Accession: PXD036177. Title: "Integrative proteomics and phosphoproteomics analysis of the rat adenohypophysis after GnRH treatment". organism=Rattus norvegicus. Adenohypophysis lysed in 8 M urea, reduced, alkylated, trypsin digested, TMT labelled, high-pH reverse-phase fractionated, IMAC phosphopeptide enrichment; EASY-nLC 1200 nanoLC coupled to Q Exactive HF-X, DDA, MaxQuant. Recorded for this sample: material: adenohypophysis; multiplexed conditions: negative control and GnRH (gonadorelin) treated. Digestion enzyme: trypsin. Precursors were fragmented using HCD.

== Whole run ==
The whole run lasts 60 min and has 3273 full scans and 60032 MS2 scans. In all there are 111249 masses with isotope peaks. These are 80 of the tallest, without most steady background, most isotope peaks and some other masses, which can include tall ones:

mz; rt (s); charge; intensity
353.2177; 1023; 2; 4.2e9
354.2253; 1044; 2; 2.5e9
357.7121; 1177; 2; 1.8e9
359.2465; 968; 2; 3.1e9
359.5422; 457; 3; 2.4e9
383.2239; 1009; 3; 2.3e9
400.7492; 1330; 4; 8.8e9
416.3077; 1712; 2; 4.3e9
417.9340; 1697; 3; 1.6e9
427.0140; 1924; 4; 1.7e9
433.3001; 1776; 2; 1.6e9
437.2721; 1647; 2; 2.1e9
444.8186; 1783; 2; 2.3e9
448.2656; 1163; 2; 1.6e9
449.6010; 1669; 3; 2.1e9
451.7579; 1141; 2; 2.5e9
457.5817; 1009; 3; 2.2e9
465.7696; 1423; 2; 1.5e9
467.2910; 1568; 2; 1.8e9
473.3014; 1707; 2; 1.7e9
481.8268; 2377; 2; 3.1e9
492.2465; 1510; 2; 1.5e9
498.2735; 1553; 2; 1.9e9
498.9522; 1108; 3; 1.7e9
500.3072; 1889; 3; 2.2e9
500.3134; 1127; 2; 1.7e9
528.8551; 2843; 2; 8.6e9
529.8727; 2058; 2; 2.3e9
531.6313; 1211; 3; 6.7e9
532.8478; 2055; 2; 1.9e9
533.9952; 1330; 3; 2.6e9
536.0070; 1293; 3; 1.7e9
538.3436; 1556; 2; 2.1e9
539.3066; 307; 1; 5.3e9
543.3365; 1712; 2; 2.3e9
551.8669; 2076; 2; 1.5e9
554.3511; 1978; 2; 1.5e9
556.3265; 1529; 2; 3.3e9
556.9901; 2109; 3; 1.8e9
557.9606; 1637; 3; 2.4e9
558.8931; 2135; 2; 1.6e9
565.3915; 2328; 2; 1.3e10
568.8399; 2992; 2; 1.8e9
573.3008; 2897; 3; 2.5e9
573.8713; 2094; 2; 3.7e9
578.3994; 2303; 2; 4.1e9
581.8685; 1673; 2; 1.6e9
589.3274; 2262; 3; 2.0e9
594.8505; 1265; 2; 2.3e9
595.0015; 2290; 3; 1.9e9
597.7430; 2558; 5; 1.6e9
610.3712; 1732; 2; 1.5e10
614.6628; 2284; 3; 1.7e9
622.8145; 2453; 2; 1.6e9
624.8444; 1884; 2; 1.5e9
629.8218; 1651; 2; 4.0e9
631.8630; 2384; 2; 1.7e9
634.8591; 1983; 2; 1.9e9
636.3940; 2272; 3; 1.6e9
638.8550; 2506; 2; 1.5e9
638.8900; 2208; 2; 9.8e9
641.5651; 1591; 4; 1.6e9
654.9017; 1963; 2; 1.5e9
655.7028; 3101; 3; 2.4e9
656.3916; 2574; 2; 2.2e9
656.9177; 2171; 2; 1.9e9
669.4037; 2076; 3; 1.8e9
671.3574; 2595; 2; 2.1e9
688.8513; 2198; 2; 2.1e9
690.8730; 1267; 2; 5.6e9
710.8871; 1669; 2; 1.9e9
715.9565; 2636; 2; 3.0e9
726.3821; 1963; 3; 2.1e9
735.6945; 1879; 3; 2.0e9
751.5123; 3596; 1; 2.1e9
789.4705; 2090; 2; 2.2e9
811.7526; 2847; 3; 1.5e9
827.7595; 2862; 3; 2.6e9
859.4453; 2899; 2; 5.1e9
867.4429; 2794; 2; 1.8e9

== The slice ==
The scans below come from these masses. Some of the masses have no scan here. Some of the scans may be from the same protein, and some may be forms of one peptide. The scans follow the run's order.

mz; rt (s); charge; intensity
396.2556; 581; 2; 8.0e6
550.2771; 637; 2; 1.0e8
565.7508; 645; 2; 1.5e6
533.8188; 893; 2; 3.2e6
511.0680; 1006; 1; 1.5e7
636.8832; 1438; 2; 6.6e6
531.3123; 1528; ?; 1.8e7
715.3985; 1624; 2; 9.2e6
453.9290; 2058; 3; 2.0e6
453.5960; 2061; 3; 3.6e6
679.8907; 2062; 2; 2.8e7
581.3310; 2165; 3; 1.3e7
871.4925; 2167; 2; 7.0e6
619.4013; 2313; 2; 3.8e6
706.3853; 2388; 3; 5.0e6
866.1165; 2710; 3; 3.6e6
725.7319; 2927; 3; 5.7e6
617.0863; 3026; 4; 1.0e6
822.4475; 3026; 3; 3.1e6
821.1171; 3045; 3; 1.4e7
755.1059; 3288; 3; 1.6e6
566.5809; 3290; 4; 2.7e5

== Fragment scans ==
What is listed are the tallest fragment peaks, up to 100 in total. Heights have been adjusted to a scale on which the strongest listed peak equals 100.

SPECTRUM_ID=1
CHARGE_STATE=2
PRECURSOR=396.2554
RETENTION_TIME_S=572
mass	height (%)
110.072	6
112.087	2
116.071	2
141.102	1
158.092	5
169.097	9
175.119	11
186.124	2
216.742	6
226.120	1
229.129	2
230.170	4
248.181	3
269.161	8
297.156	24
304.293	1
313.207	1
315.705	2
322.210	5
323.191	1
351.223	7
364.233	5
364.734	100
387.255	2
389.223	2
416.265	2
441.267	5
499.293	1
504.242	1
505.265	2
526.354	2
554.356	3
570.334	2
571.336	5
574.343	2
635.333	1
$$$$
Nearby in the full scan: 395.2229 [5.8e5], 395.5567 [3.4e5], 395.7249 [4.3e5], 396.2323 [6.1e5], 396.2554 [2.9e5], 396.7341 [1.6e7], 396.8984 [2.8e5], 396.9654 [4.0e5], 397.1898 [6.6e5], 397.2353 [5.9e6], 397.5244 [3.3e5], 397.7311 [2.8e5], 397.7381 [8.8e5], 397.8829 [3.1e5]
Fragment annotation: none made
Candidates, best first: unknown

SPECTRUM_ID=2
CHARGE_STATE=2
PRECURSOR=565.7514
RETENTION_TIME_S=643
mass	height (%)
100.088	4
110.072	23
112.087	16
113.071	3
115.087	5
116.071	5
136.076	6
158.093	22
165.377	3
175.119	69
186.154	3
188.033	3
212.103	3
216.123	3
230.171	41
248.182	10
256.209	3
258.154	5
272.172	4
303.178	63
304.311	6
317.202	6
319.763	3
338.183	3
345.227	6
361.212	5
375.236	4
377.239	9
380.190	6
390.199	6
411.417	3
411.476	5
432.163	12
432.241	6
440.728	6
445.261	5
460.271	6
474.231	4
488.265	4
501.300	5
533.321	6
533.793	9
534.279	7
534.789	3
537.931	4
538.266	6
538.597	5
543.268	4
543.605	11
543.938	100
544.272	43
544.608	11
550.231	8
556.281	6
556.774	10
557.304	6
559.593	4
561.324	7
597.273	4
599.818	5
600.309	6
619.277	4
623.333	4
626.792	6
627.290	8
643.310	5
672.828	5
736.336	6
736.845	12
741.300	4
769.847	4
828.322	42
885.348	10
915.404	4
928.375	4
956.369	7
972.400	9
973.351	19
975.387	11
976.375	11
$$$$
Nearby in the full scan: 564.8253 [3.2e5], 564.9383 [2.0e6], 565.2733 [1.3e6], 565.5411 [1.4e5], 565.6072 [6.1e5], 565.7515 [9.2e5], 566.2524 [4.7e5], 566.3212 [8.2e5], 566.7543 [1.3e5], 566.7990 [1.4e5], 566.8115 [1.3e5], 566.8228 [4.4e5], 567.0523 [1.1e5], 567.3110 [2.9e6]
Fragment annotation:
175.119,y1
303.178,y3
828.322,b4
230.171,tag ion
158.093,y1-NH3
112.087,R-NH3 immonium
885.348,b5
550.231,b2
136.076,Y immonium
390.199,b1
741.300,y6
Candidates, best first:
- [TMT6plex]-C[Carbamidomethyl]C[Carbamidomethyl]YDGAR (strong)

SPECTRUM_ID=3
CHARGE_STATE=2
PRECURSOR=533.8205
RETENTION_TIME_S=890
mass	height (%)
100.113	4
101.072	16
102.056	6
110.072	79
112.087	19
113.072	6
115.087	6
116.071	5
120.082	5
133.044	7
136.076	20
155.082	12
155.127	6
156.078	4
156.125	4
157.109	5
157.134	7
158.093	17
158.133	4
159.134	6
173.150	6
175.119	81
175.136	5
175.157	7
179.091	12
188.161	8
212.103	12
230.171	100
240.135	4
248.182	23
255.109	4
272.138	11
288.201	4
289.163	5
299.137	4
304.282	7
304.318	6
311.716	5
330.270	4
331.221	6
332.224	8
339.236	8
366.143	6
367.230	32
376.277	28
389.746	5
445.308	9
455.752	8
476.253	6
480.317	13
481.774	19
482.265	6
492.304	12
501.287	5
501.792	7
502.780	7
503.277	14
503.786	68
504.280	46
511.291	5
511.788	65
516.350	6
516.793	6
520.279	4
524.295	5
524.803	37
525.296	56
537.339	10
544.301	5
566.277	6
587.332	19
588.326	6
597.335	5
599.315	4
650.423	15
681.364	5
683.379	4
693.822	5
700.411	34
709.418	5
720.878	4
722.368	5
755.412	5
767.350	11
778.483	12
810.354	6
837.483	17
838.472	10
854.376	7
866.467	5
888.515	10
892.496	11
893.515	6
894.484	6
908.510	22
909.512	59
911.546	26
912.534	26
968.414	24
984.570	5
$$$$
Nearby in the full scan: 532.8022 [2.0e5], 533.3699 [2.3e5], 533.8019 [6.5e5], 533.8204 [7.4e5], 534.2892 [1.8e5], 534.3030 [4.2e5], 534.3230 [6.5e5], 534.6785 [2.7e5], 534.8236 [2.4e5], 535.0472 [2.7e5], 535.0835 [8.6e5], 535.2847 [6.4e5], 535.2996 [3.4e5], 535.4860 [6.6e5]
Fragment annotation:
230.171,tag ion
175.119,y1
110.072,H immonium
700.411,y6
367.230,b1
587.332,y5
112.087,R-NH3 immonium
158.093,y1-NH3
101.072,Q immonium
650.423,b4
480.317,b2
778.483,b5
272.138,y2-NH3
537.339,b3
339.236,a1
389.746,b5^2
157.109,y1-H2O
289.163,y2
683.379,y6-NH3
Candidates, best first:
- [TMT6plex]-HLGLQNR (strong)

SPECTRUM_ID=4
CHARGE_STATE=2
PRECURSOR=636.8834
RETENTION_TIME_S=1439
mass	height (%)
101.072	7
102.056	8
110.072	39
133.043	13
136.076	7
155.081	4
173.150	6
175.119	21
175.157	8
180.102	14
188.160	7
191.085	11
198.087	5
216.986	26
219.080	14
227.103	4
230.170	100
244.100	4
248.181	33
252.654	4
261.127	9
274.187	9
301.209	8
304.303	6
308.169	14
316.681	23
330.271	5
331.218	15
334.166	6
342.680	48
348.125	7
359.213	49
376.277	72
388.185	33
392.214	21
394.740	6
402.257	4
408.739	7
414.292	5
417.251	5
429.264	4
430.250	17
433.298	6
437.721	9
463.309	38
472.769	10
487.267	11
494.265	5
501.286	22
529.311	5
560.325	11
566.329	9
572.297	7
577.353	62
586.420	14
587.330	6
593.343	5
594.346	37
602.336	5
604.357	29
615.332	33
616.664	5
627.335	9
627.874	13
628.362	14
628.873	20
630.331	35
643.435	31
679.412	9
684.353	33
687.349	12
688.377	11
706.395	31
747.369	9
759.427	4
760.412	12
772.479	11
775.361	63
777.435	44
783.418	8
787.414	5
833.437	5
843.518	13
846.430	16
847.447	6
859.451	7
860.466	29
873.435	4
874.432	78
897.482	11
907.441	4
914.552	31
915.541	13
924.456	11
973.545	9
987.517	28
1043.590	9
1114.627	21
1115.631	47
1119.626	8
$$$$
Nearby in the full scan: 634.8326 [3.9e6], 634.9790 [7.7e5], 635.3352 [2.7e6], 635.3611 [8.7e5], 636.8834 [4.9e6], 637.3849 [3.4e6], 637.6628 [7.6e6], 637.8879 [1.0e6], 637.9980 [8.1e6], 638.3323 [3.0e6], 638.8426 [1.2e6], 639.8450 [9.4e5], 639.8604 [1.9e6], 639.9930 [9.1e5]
Fragment annotation:
230.170,tag ion
376.277,y1
430.250,b2
628.362,parent-NH3^2
586.420,y3
627.874,parent-H2O^2
843.518,y5
687.349,b4
897.482,b6
102.056,E immonium
301.209,b1
101.072,Q immonium
402.257,a2
Candidates, best first:
- [TMT6plex]-AEQEPLK[TMT6plex] (moderate)
Looks chimeric with: [TMT6plex]-EQQC[Carbamidomethyl]VIM[Oxidation]AENSK[TMT6plex], 3+, precursor 637.66. Ions: y2 463.309, y3 577.353, b3 615.332, y4 706.395, b4 775.361, y5 777.435, b5 874.432, b6 987.517

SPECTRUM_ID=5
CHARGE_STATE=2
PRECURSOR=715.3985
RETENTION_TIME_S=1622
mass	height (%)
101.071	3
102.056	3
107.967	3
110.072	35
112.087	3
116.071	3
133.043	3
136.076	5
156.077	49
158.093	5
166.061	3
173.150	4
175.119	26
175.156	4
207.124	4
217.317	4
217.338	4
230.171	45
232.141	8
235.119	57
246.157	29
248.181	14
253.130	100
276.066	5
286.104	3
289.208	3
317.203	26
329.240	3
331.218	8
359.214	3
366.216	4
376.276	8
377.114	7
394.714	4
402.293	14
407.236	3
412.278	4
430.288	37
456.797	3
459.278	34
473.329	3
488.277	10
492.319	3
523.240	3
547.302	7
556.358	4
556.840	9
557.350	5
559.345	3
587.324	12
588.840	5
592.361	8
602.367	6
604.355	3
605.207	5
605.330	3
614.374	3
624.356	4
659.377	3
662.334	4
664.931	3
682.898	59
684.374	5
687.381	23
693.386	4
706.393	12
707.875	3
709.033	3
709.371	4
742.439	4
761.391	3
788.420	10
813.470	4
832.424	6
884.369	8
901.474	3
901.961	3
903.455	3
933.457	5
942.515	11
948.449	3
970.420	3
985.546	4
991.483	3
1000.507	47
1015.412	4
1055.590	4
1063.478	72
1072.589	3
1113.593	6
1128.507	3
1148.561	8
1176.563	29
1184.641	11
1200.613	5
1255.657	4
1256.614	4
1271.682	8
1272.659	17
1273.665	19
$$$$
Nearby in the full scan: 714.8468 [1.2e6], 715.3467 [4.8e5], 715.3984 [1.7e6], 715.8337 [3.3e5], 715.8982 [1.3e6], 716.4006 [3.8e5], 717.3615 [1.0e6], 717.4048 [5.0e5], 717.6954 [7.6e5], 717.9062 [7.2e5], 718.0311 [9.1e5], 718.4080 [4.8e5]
Fragment annotation:
1000.507,y9
230.171,tag ion
430.288,b2
246.157,y2
317.203,b1
175.119,y1
402.293,a2
706.393,parent-H2O^2
942.515,b7
1184.641,b9
1113.593,y10
158.093,y1-NH3
1055.590,b8
813.470,b6
742.439,b5
412.278,b2-H2O
614.374,b4
101.071,Q immonium
903.455,y8
102.056,E immonium
112.087,R-NH3 immonium
289.208,a1
Candidates, best first:
- [TMT6plex]-SIPSQAEIEAR (very strong)

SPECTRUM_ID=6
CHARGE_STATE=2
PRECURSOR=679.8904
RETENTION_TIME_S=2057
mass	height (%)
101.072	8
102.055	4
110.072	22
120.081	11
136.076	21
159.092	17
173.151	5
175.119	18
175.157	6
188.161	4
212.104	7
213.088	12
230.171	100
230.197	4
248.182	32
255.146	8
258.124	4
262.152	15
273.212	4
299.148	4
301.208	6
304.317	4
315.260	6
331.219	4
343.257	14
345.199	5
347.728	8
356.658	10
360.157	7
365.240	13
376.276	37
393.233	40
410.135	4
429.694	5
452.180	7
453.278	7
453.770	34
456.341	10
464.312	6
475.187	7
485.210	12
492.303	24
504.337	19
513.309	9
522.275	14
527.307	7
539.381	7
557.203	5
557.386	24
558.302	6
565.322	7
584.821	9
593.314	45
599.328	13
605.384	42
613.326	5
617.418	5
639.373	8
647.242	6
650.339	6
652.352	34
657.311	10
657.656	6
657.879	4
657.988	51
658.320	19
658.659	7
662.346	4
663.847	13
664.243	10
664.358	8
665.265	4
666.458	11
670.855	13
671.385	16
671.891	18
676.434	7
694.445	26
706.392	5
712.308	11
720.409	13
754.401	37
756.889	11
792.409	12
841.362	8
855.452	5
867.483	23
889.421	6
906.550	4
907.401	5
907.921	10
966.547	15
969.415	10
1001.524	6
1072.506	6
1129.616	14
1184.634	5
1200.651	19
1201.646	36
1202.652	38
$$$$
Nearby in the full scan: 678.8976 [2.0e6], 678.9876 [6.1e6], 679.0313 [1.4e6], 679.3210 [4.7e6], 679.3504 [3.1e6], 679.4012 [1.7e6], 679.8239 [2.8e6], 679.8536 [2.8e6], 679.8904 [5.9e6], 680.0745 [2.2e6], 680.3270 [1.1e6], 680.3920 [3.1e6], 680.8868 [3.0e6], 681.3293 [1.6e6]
Fragment annotation:
230.171,tag ion
605.384,y3
393.233,b1
754.401,b4
376.276,y1
492.303,b2
867.483,y5
136.076,Y immonium
504.337,y2
671.891,parent-NH3^2 iso1
671.385,parent-NH3^2
966.547,y6
720.409,y4
365.240,a1
120.081,F immonium
101.072,Q immonium
639.373,b3
464.312,a2
855.452,b5
Candidates, best first:
- [TMT6plex]-YVFDTQK[TMT6plex] (very strong)

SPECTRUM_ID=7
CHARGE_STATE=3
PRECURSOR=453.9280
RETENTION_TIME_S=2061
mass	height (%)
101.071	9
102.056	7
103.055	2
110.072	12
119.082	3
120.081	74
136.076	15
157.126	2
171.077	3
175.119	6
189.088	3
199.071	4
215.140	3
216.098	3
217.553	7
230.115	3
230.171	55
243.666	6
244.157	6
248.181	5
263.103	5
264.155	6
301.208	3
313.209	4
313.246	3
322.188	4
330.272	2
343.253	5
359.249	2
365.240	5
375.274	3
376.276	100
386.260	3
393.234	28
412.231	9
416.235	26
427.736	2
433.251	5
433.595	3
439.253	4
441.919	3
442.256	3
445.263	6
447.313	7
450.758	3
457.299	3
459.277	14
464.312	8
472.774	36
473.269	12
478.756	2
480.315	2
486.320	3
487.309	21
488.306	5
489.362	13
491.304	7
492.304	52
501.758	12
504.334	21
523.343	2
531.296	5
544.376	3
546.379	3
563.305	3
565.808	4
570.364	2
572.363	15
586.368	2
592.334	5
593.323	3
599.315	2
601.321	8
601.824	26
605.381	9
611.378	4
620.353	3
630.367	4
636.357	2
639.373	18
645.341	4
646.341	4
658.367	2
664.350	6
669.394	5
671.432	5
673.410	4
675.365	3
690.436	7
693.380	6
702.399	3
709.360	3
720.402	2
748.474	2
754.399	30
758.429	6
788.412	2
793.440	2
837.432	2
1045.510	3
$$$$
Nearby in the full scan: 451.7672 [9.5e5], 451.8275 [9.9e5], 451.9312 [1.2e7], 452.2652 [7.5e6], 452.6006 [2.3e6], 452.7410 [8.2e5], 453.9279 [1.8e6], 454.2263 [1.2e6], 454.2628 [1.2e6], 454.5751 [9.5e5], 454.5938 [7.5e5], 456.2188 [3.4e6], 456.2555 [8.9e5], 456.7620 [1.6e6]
Fragment annotation:
376.276,y1
120.081,F immonium
230.171,tag ion
492.304,b2
754.399,b4
393.234,b1
487.309,y2-NH3
504.334,y2
639.373,b3
136.076,Y immonium
101.071,Q immonium
605.381,y3
464.312,a2
244.157,y2-NH3^2
263.103,internal-FD
365.240,a1
611.378,a3
230.115,internal-TQ
702.399,y4-H2O
720.402,y4
359.249,y1-NH3
837.432,b5-H2O
Candidates, best first:
- [TMT6plex]-YVFDTQK[TMT6plex] as its M+1 isotope (strong)

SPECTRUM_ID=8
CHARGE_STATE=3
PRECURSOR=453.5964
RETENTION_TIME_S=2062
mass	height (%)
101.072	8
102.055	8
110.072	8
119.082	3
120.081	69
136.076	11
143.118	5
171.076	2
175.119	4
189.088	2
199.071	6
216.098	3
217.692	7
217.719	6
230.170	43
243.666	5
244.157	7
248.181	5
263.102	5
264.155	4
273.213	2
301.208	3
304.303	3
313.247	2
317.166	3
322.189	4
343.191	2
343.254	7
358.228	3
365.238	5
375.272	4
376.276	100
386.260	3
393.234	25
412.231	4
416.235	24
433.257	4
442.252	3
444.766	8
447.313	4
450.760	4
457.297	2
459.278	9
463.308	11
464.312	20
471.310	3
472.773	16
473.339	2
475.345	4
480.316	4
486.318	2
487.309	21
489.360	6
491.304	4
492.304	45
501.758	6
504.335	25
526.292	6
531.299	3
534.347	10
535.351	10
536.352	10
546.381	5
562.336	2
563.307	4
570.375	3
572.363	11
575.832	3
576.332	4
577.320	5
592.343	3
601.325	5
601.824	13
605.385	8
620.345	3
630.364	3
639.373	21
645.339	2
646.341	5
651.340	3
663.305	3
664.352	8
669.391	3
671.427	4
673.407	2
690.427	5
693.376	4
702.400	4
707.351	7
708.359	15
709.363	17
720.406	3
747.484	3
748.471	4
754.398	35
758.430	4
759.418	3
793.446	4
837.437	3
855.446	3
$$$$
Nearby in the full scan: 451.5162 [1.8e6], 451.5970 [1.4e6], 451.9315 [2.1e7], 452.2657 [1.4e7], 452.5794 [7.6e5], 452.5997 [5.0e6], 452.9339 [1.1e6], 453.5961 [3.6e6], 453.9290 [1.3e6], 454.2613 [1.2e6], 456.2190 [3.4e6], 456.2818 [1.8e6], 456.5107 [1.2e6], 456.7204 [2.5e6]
Same neutral mass as scan 6, in a different charge state and at about the same time. Shared peaks include scan 6's b2, b3, b4, b5, y1, y2, y3 and y4.
Fragment annotation:
376.276,y1
120.081,F immonium
492.304,b2
230.170,tag ion
754.398,b4
393.234,b1
504.335,y2
487.309,y2-NH3
639.373,b3
464.312,a2
136.076,Y immonium
101.072,Q immonium
605.385,y3
244.157,y2-NH3^2
263.102,internal-FD
365.238,a1
702.400,y4-H2O
720.406,y4
855.446,b5
837.437,b5-H2O
Candidates, best first:
- [TMT6plex]-YVFDTQK[TMT6plex] (very strong)

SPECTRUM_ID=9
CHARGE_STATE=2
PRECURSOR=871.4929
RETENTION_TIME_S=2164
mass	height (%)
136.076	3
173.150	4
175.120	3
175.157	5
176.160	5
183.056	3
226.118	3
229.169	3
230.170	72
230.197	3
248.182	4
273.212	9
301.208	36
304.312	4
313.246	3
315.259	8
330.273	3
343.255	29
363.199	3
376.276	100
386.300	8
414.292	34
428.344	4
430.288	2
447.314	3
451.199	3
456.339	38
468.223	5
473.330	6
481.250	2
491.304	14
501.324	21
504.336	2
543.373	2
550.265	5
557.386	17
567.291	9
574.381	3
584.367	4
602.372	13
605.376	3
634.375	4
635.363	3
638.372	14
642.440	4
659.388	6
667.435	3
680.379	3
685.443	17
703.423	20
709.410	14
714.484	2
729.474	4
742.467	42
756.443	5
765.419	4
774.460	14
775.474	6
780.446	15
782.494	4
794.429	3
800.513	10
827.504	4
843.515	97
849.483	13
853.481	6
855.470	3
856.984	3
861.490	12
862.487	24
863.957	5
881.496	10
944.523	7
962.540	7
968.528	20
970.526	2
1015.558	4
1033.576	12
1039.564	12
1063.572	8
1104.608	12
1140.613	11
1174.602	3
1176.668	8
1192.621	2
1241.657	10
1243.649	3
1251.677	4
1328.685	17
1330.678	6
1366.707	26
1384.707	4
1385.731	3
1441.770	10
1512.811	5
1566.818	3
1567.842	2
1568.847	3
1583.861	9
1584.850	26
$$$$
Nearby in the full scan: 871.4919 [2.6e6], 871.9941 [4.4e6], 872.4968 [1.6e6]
Fragment annotation:
376.276,y1
230.170,tag ion
301.208,b1
414.292,b2
1366.707,b12
862.487,parent-H2O^2
501.324,b3
703.423,b5
968.528,y7
1328.685,y11
780.446,y5
709.410,y4
774.460,b6
491.304,y2
638.372,y3
602.372,b4
1033.576,b9
861.490,b7
1104.608,b10
1039.564,y8
1140.613,y9
1441.770,y12
881.496,y6
1241.657,y10
273.212,a1
386.300,a2
962.540,b8
944.523,b8-H2O
473.330,a3
756.443,b6-H2O
1015.558,b9-H2O
1251.677,b11
584.367,b4-H2O
574.381,a4
Candidates, best first:
- [TMT6plex]-ALSTTASTAAFDK[TMT6plex] (very strong)

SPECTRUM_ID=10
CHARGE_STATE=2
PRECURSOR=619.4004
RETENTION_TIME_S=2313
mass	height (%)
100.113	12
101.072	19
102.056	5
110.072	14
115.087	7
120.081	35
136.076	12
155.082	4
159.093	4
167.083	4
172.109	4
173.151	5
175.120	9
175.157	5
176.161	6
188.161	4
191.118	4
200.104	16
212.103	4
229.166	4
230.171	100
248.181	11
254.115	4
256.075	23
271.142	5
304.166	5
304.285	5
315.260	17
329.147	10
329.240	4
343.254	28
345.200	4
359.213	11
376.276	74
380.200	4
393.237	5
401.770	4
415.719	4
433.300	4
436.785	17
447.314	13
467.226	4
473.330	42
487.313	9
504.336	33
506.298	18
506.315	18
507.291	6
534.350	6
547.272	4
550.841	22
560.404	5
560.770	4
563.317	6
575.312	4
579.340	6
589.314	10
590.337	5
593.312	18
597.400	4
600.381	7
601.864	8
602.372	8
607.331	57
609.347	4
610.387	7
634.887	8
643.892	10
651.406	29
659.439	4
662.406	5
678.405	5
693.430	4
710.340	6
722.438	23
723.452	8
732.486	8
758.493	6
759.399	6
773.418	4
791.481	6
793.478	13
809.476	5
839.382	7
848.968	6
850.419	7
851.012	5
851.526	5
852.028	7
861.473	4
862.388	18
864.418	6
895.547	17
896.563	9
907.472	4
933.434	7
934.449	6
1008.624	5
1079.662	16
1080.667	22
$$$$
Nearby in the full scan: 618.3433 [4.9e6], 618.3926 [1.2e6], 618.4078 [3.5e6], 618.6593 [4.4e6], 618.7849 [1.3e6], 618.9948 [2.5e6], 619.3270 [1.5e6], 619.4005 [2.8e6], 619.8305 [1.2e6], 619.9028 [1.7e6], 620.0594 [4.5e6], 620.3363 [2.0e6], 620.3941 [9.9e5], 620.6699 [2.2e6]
Fragment annotation:
230.171,tag ion
376.276,y1
343.254,b1
506.315,b2
315.260,a1
895.547,y6
447.314,y2
136.076,Y immonium
732.486,y5
610.387,parent-H2O^2
791.481,b5
560.404,y3
678.405,b4
Candidates, best first:
- [TMT6plex]-IYTALAK[TMT6plex] (weak)

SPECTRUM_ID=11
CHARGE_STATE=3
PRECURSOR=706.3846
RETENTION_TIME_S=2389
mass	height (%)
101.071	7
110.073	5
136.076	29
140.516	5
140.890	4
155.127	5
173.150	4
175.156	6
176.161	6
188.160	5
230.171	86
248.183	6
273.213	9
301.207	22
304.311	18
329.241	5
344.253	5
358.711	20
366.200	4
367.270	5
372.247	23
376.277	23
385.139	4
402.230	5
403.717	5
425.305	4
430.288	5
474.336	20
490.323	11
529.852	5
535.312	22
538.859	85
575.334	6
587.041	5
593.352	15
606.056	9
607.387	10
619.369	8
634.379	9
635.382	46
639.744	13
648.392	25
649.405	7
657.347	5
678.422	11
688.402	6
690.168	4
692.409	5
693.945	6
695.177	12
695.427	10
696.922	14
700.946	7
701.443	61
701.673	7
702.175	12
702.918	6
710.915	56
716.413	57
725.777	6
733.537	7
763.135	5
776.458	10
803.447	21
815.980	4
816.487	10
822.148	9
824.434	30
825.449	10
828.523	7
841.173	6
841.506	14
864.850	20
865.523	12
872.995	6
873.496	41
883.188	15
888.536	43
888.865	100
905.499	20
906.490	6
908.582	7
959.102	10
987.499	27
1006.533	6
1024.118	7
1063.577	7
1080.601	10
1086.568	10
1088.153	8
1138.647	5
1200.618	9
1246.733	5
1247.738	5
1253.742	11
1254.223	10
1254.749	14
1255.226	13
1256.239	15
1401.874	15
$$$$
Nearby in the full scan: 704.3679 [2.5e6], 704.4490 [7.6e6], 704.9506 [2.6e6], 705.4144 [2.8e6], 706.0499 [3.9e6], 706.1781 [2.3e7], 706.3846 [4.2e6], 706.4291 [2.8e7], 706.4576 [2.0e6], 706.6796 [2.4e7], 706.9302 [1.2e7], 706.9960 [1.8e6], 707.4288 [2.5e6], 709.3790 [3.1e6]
Fragment annotation:
230.171,tag ion
716.413,y4
824.434,b6
136.076,Y immonium
987.499,b7
376.277,y1
803.447,y5
358.711,y4^2
593.352,b3
490.323,y2
1086.568,b8
1200.618,b9
619.369,y3
575.334,b3-H2O
430.288,b2
329.241,b1
402.230,y5^2
Candidates, best first:
- [TMT6plex]-VTYSSGYVNLSPENK[TMT6plex] as its M+1 isotope (very strong)

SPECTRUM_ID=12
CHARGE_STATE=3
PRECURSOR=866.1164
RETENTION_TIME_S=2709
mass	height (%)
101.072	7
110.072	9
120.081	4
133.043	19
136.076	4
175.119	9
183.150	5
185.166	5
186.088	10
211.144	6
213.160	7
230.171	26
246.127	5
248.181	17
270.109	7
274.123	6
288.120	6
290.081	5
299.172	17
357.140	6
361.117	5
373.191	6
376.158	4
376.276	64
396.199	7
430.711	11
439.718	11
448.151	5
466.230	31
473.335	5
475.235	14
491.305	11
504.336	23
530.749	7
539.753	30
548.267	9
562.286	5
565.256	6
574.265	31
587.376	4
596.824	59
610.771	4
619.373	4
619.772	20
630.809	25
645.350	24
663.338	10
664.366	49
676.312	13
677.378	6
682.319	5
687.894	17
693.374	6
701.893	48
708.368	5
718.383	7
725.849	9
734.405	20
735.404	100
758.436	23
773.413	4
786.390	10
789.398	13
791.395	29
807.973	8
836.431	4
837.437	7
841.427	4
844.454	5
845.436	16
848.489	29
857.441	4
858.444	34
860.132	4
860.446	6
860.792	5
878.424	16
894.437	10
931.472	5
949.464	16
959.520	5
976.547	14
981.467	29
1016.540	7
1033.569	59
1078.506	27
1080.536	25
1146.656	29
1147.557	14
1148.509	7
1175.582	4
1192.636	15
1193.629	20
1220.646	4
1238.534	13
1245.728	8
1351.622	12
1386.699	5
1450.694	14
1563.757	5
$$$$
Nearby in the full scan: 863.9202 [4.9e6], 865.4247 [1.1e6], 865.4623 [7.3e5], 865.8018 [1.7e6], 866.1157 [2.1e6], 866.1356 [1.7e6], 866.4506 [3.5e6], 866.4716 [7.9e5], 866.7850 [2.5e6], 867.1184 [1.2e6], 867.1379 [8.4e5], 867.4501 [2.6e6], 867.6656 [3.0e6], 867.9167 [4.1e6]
Fragment annotation:
735.404,y4
376.276,y1
1033.569,y7
664.366,y3
791.395,b5
1146.656,y8
848.489,y5
1078.506,b8
230.171,tag ion
504.336,y2
133.043,C(cam) immonium
299.172,internal-IGQ
949.464,b7
878.424,b6
976.547,y6
1450.694,b11
1238.534,b9
1351.622,b10
663.338,b4
1245.728,y9
101.072,Q immonium
270.109,internal-SAE-H2O
718.383,y4-NH3
1016.540,y7-NH3
373.191,internal-C[Carbamidomethyl]LV
860.446,parent-NH3^3
288.120,internal-SAE
959.520,y6-NH3
448.151,internal-SAEC[Carbamidomethyl]
1386.699,b11-CH4SO
361.117,internal-AEC[Carbamidomethyl]
562.286,b3
Candidates, best first:
- [TMT6plex]-GM[Oxidation]QTQSAEC[Carbamidomethyl]LVIGQIAC[Carbamidomethyl]QK[TMT6plex] (very strong)

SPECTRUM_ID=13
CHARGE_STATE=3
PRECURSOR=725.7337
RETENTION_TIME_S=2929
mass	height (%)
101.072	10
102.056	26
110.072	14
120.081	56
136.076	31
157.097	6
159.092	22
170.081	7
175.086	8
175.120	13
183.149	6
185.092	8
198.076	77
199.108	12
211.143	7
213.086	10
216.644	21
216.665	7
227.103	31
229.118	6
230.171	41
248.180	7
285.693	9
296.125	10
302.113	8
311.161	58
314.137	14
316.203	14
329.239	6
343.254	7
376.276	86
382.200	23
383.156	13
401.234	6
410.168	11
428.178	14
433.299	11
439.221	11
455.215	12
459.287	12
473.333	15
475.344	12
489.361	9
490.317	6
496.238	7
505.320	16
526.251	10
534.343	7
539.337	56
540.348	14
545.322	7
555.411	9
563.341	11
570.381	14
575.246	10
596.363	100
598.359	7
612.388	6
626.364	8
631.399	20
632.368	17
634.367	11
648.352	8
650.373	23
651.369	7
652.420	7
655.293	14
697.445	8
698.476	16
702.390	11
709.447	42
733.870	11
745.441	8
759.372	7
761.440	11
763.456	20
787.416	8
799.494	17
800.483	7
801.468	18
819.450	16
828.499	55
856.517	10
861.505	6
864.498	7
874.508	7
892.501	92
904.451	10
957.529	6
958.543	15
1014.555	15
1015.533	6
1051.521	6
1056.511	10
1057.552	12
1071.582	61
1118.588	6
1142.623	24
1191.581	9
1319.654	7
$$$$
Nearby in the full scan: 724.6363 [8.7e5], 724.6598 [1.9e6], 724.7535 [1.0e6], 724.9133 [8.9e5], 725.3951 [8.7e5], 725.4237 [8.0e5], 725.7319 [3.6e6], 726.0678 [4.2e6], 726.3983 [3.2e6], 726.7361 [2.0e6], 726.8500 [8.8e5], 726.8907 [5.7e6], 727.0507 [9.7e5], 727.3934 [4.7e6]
Fragment annotation:
596.363,y3
892.501,b6
376.276,y1
539.337,y2
120.081,F immonium
709.447,y4
230.171,tag ion
136.076,Y immonium
102.056,E immonium
650.373,b4
763.456,b5
632.368,b4-H2O
314.137,internal-PES
428.178,internal-PESN
563.341,b3
575.246,internal-PESNF
856.517,y5
296.125,internal-PES-H2O
745.441,b5-H2O
1118.588,b8
Candidates, best first:
- [TMT6plex]-FSVSIEPESNFIGYK[TMT6plex] (very strong)

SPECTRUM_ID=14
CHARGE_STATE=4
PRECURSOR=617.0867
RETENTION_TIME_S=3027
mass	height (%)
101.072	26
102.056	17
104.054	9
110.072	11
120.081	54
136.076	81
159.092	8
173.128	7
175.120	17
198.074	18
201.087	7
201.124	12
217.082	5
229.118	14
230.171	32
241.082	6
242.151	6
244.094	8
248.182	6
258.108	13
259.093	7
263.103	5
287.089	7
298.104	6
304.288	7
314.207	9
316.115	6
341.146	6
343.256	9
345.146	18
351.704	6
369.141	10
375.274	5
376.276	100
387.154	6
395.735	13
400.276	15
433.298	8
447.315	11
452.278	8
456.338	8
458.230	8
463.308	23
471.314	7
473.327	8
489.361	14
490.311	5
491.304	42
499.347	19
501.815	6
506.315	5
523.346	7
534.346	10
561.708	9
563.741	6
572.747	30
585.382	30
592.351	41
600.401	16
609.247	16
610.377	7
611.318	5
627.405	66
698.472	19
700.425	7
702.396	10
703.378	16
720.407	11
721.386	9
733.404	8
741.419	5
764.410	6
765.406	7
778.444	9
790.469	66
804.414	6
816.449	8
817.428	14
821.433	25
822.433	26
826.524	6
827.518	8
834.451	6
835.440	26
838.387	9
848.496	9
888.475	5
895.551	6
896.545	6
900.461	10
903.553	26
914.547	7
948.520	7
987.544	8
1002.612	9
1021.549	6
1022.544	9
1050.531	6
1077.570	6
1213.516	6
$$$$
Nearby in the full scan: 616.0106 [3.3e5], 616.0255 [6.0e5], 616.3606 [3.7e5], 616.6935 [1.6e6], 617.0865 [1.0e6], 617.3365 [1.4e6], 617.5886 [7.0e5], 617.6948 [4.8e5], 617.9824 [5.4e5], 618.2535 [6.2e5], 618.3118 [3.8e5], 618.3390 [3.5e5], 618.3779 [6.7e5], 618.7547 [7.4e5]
Fragment annotation:
376.276,y1
136.076,Y immonium
790.469,b5
627.405,b4
491.304,y2
592.351,y3
230.171,tag ion
903.553,b6
101.072,Q immonium
835.440,y5
499.347,b3
102.056,E immonium
703.378,y4-NH3
400.276,b2
817.428,y5-H2O
258.108,internal-EGA
720.407,y4
702.396,y4-H2O
1002.612,b7
948.520,y6
610.377,b4-NH3
387.154,internal-EEGA
316.115,internal-EEG
298.104,internal-EEG-H2O
351.704,y4-H2O^2
1077.570,y7
Candidates, best first:
- [TMT6plex]-AVVQYLVEEGAEIDQTDK[TMT6plex] (very strong)

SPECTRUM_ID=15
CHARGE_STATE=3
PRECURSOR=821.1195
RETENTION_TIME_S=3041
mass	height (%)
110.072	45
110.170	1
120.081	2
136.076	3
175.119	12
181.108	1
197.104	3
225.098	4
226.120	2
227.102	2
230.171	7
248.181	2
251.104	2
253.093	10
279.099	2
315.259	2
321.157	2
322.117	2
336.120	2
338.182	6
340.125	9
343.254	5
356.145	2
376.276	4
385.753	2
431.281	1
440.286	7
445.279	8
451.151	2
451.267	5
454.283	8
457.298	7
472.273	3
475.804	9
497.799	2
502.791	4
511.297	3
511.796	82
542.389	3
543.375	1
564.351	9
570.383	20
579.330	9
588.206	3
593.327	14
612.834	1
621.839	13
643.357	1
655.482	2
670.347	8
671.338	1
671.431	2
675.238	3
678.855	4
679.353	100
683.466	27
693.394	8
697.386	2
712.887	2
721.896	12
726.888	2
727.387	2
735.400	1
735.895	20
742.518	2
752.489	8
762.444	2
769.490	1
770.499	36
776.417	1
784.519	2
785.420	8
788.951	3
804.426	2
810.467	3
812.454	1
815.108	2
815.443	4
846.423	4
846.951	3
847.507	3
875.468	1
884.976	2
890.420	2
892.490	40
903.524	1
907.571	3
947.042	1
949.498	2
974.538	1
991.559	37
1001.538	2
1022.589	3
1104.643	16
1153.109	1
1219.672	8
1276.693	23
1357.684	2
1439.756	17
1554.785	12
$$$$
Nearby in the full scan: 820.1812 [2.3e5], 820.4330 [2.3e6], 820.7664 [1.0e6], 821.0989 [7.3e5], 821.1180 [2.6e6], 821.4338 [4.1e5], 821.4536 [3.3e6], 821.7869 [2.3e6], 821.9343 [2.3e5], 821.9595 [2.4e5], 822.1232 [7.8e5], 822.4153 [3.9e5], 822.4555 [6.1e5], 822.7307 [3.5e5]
Fragment annotation:
679.353,b10^2
511.796,b7^2
110.072,H immonium
892.490,y7
991.559,y8
770.499,b5
683.466,b4
1276.693,y11
735.895,b11^2
570.383,b3
1439.756,y12
1104.643,y9
593.327,b8^2
621.839,b9^2
1554.785,y13
175.119,y1
253.093,internal-HD
564.351,y4
340.125,internal-SHD
1219.672,y10
752.489,b5-H2O
670.347,b10-H2O^2
445.279,b6-H2O^2
693.394,y5
454.283,b6^2
457.298,b2
230.171,tag ion
338.182,y2
451.267,y3
343.254,b1
225.098,internal-SH
815.443,parent-NH3^3
846.423,y14^2
502.791,b7-H2O^2
542.389,a3
136.076,Y immonium
1022.589,b7
197.104,internal-SH-CO
815.108,parent-H2O^3
804.426,y6-NH3
321.157,y2-NH3
949.498,b15^2
251.104,internal-DY-CO
315.259,a1
727.387,b11-NH3^2
336.120,internal-DYG
726.888,b11-H2O^2
884.976,b14^2
279.099,internal-DY
322.117,internal-SHD-H2O
974.538,y8-NH3
612.834,b9-H2O^2
875.468,y7-NH3
776.417,b12-H2O^2
Candidates, best first:
- [TMT6plex]-INLLSHDYGDIVAQELLYR (very strong)

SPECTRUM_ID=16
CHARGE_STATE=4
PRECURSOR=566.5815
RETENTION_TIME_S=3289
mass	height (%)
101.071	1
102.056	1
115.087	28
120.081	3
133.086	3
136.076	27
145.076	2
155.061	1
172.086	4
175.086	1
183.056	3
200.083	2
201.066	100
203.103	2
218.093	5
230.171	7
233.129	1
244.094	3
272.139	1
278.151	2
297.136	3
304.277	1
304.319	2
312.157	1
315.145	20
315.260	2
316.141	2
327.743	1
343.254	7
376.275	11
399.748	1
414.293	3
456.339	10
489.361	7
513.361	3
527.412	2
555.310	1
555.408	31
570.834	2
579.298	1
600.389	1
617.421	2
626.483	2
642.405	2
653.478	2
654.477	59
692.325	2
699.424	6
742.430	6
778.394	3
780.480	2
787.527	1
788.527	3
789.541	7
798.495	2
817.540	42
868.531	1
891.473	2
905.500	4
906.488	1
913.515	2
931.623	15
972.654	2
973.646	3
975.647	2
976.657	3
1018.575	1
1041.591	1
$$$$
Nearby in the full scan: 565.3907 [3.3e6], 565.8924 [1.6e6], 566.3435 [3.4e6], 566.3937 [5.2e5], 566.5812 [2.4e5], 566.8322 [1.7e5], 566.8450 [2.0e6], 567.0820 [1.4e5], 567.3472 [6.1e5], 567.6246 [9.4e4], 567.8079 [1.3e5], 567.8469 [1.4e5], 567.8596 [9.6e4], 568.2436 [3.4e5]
Fragment annotation:
136.076,Y immonium
376.275,y1
489.361,y2
230.171,tag ion
699.424,b5
513.361,b3
414.293,b2
642.405,b4
780.480,y4
617.421,y3
798.495,b6
913.515,b7
600.389,y3-NH3
1041.591,b8
102.056,E immonium
101.071,Q immonium
Candidates, best first:
- [TMT6plex]-ALVEGVDQLLTDYQIK[TMT6plex] (strong)

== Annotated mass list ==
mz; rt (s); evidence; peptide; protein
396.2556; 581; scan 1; not assigned; -
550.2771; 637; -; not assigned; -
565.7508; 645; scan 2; [TMT6plex]-C[Carbamidomethyl]C[Carbamidomethyl]YDGAR; C5
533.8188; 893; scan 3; [TMT6plex]-HLGLQNR; Mest
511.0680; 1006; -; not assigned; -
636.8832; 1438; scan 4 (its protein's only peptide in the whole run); [TMT6plex]-AEQEPLK[TMT6plex] (uncertain); Wdr62, if the peptide is right (rests on one peptide)
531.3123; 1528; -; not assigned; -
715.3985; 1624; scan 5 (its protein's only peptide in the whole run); [TMT6plex]-SIPSQAEIEAR; Zfyve19 (rests on one peptide)
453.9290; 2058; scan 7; [TMT6plex]-YVFDTQK[TMT6plex] as its M+1 isotope; Eefsec
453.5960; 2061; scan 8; [TMT6plex]-YVFDTQK[TMT6plex]; Eefsec
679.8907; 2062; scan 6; [TMT6plex]-YVFDTQK[TMT6plex]; Eefsec
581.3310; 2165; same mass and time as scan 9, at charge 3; [TMT6plex]-ALSTTASTAAFDK[TMT6plex]; Eefsec
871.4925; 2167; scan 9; [TMT6plex]-ALSTTASTAAFDK[TMT6plex]; Eefsec
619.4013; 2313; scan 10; [TMT6plex]-IYTALAK[TMT6plex] (uncertain); C5, if the peptide is right
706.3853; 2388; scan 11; [TMT6plex]-VTYSSGYVNLSPENK[TMT6plex] as its M+1 isotope; C5
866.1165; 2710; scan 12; [TMT6plex]-GM[Oxidation]QTQSAEC[Carbamidomethyl]LVIGQIAC[Carbamidomethyl]QK[TMT6plex]; Eefsec
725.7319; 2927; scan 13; [TMT6plex]-FSVSIEPESNFIGYK[TMT6plex]; C5
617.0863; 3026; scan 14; [TMT6plex]-AVVQYLVEEGAEIDQTDK[TMT6plex]; Tanc1
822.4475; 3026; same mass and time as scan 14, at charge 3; [TMT6plex]-AVVQYLVEEGAEIDQTDK[TMT6plex]; Tanc1
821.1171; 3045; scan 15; [TMT6plex]-INLLSHDYGDIVAQELLYR; Mest
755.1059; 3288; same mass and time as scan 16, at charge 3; [TMT6plex]-ALVEGVDQLLTDYQIK[TMT6plex]; C5
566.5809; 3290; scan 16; [TMT6plex]-ALVEGVDQLLTDYQIK[TMT6plex]; C5

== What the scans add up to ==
- Scans 2, 11, 13 and 16: 4 peptides of Complement C5 (C5, P08650). These scans cover residues 64-78, 227-241, 702-708 and 1445-1460 of its 1681 residues. Scan 10 may belong here too.
- Scans 3 and 15: 2 peptides of Mesoderm-specific transcript homolog protein (Mest, Q6P5P5). These scans cover residues 133-139 and 141-159 of its 335 residues.
- Scans 6, 7, 8, 9 and 12: 3 peptides of Selenocysteine-specific elongation factor (Eefsec, A0A8I6AN39). These scans cover residues 26-38, 108-126 and 571-577 of its 586 residues.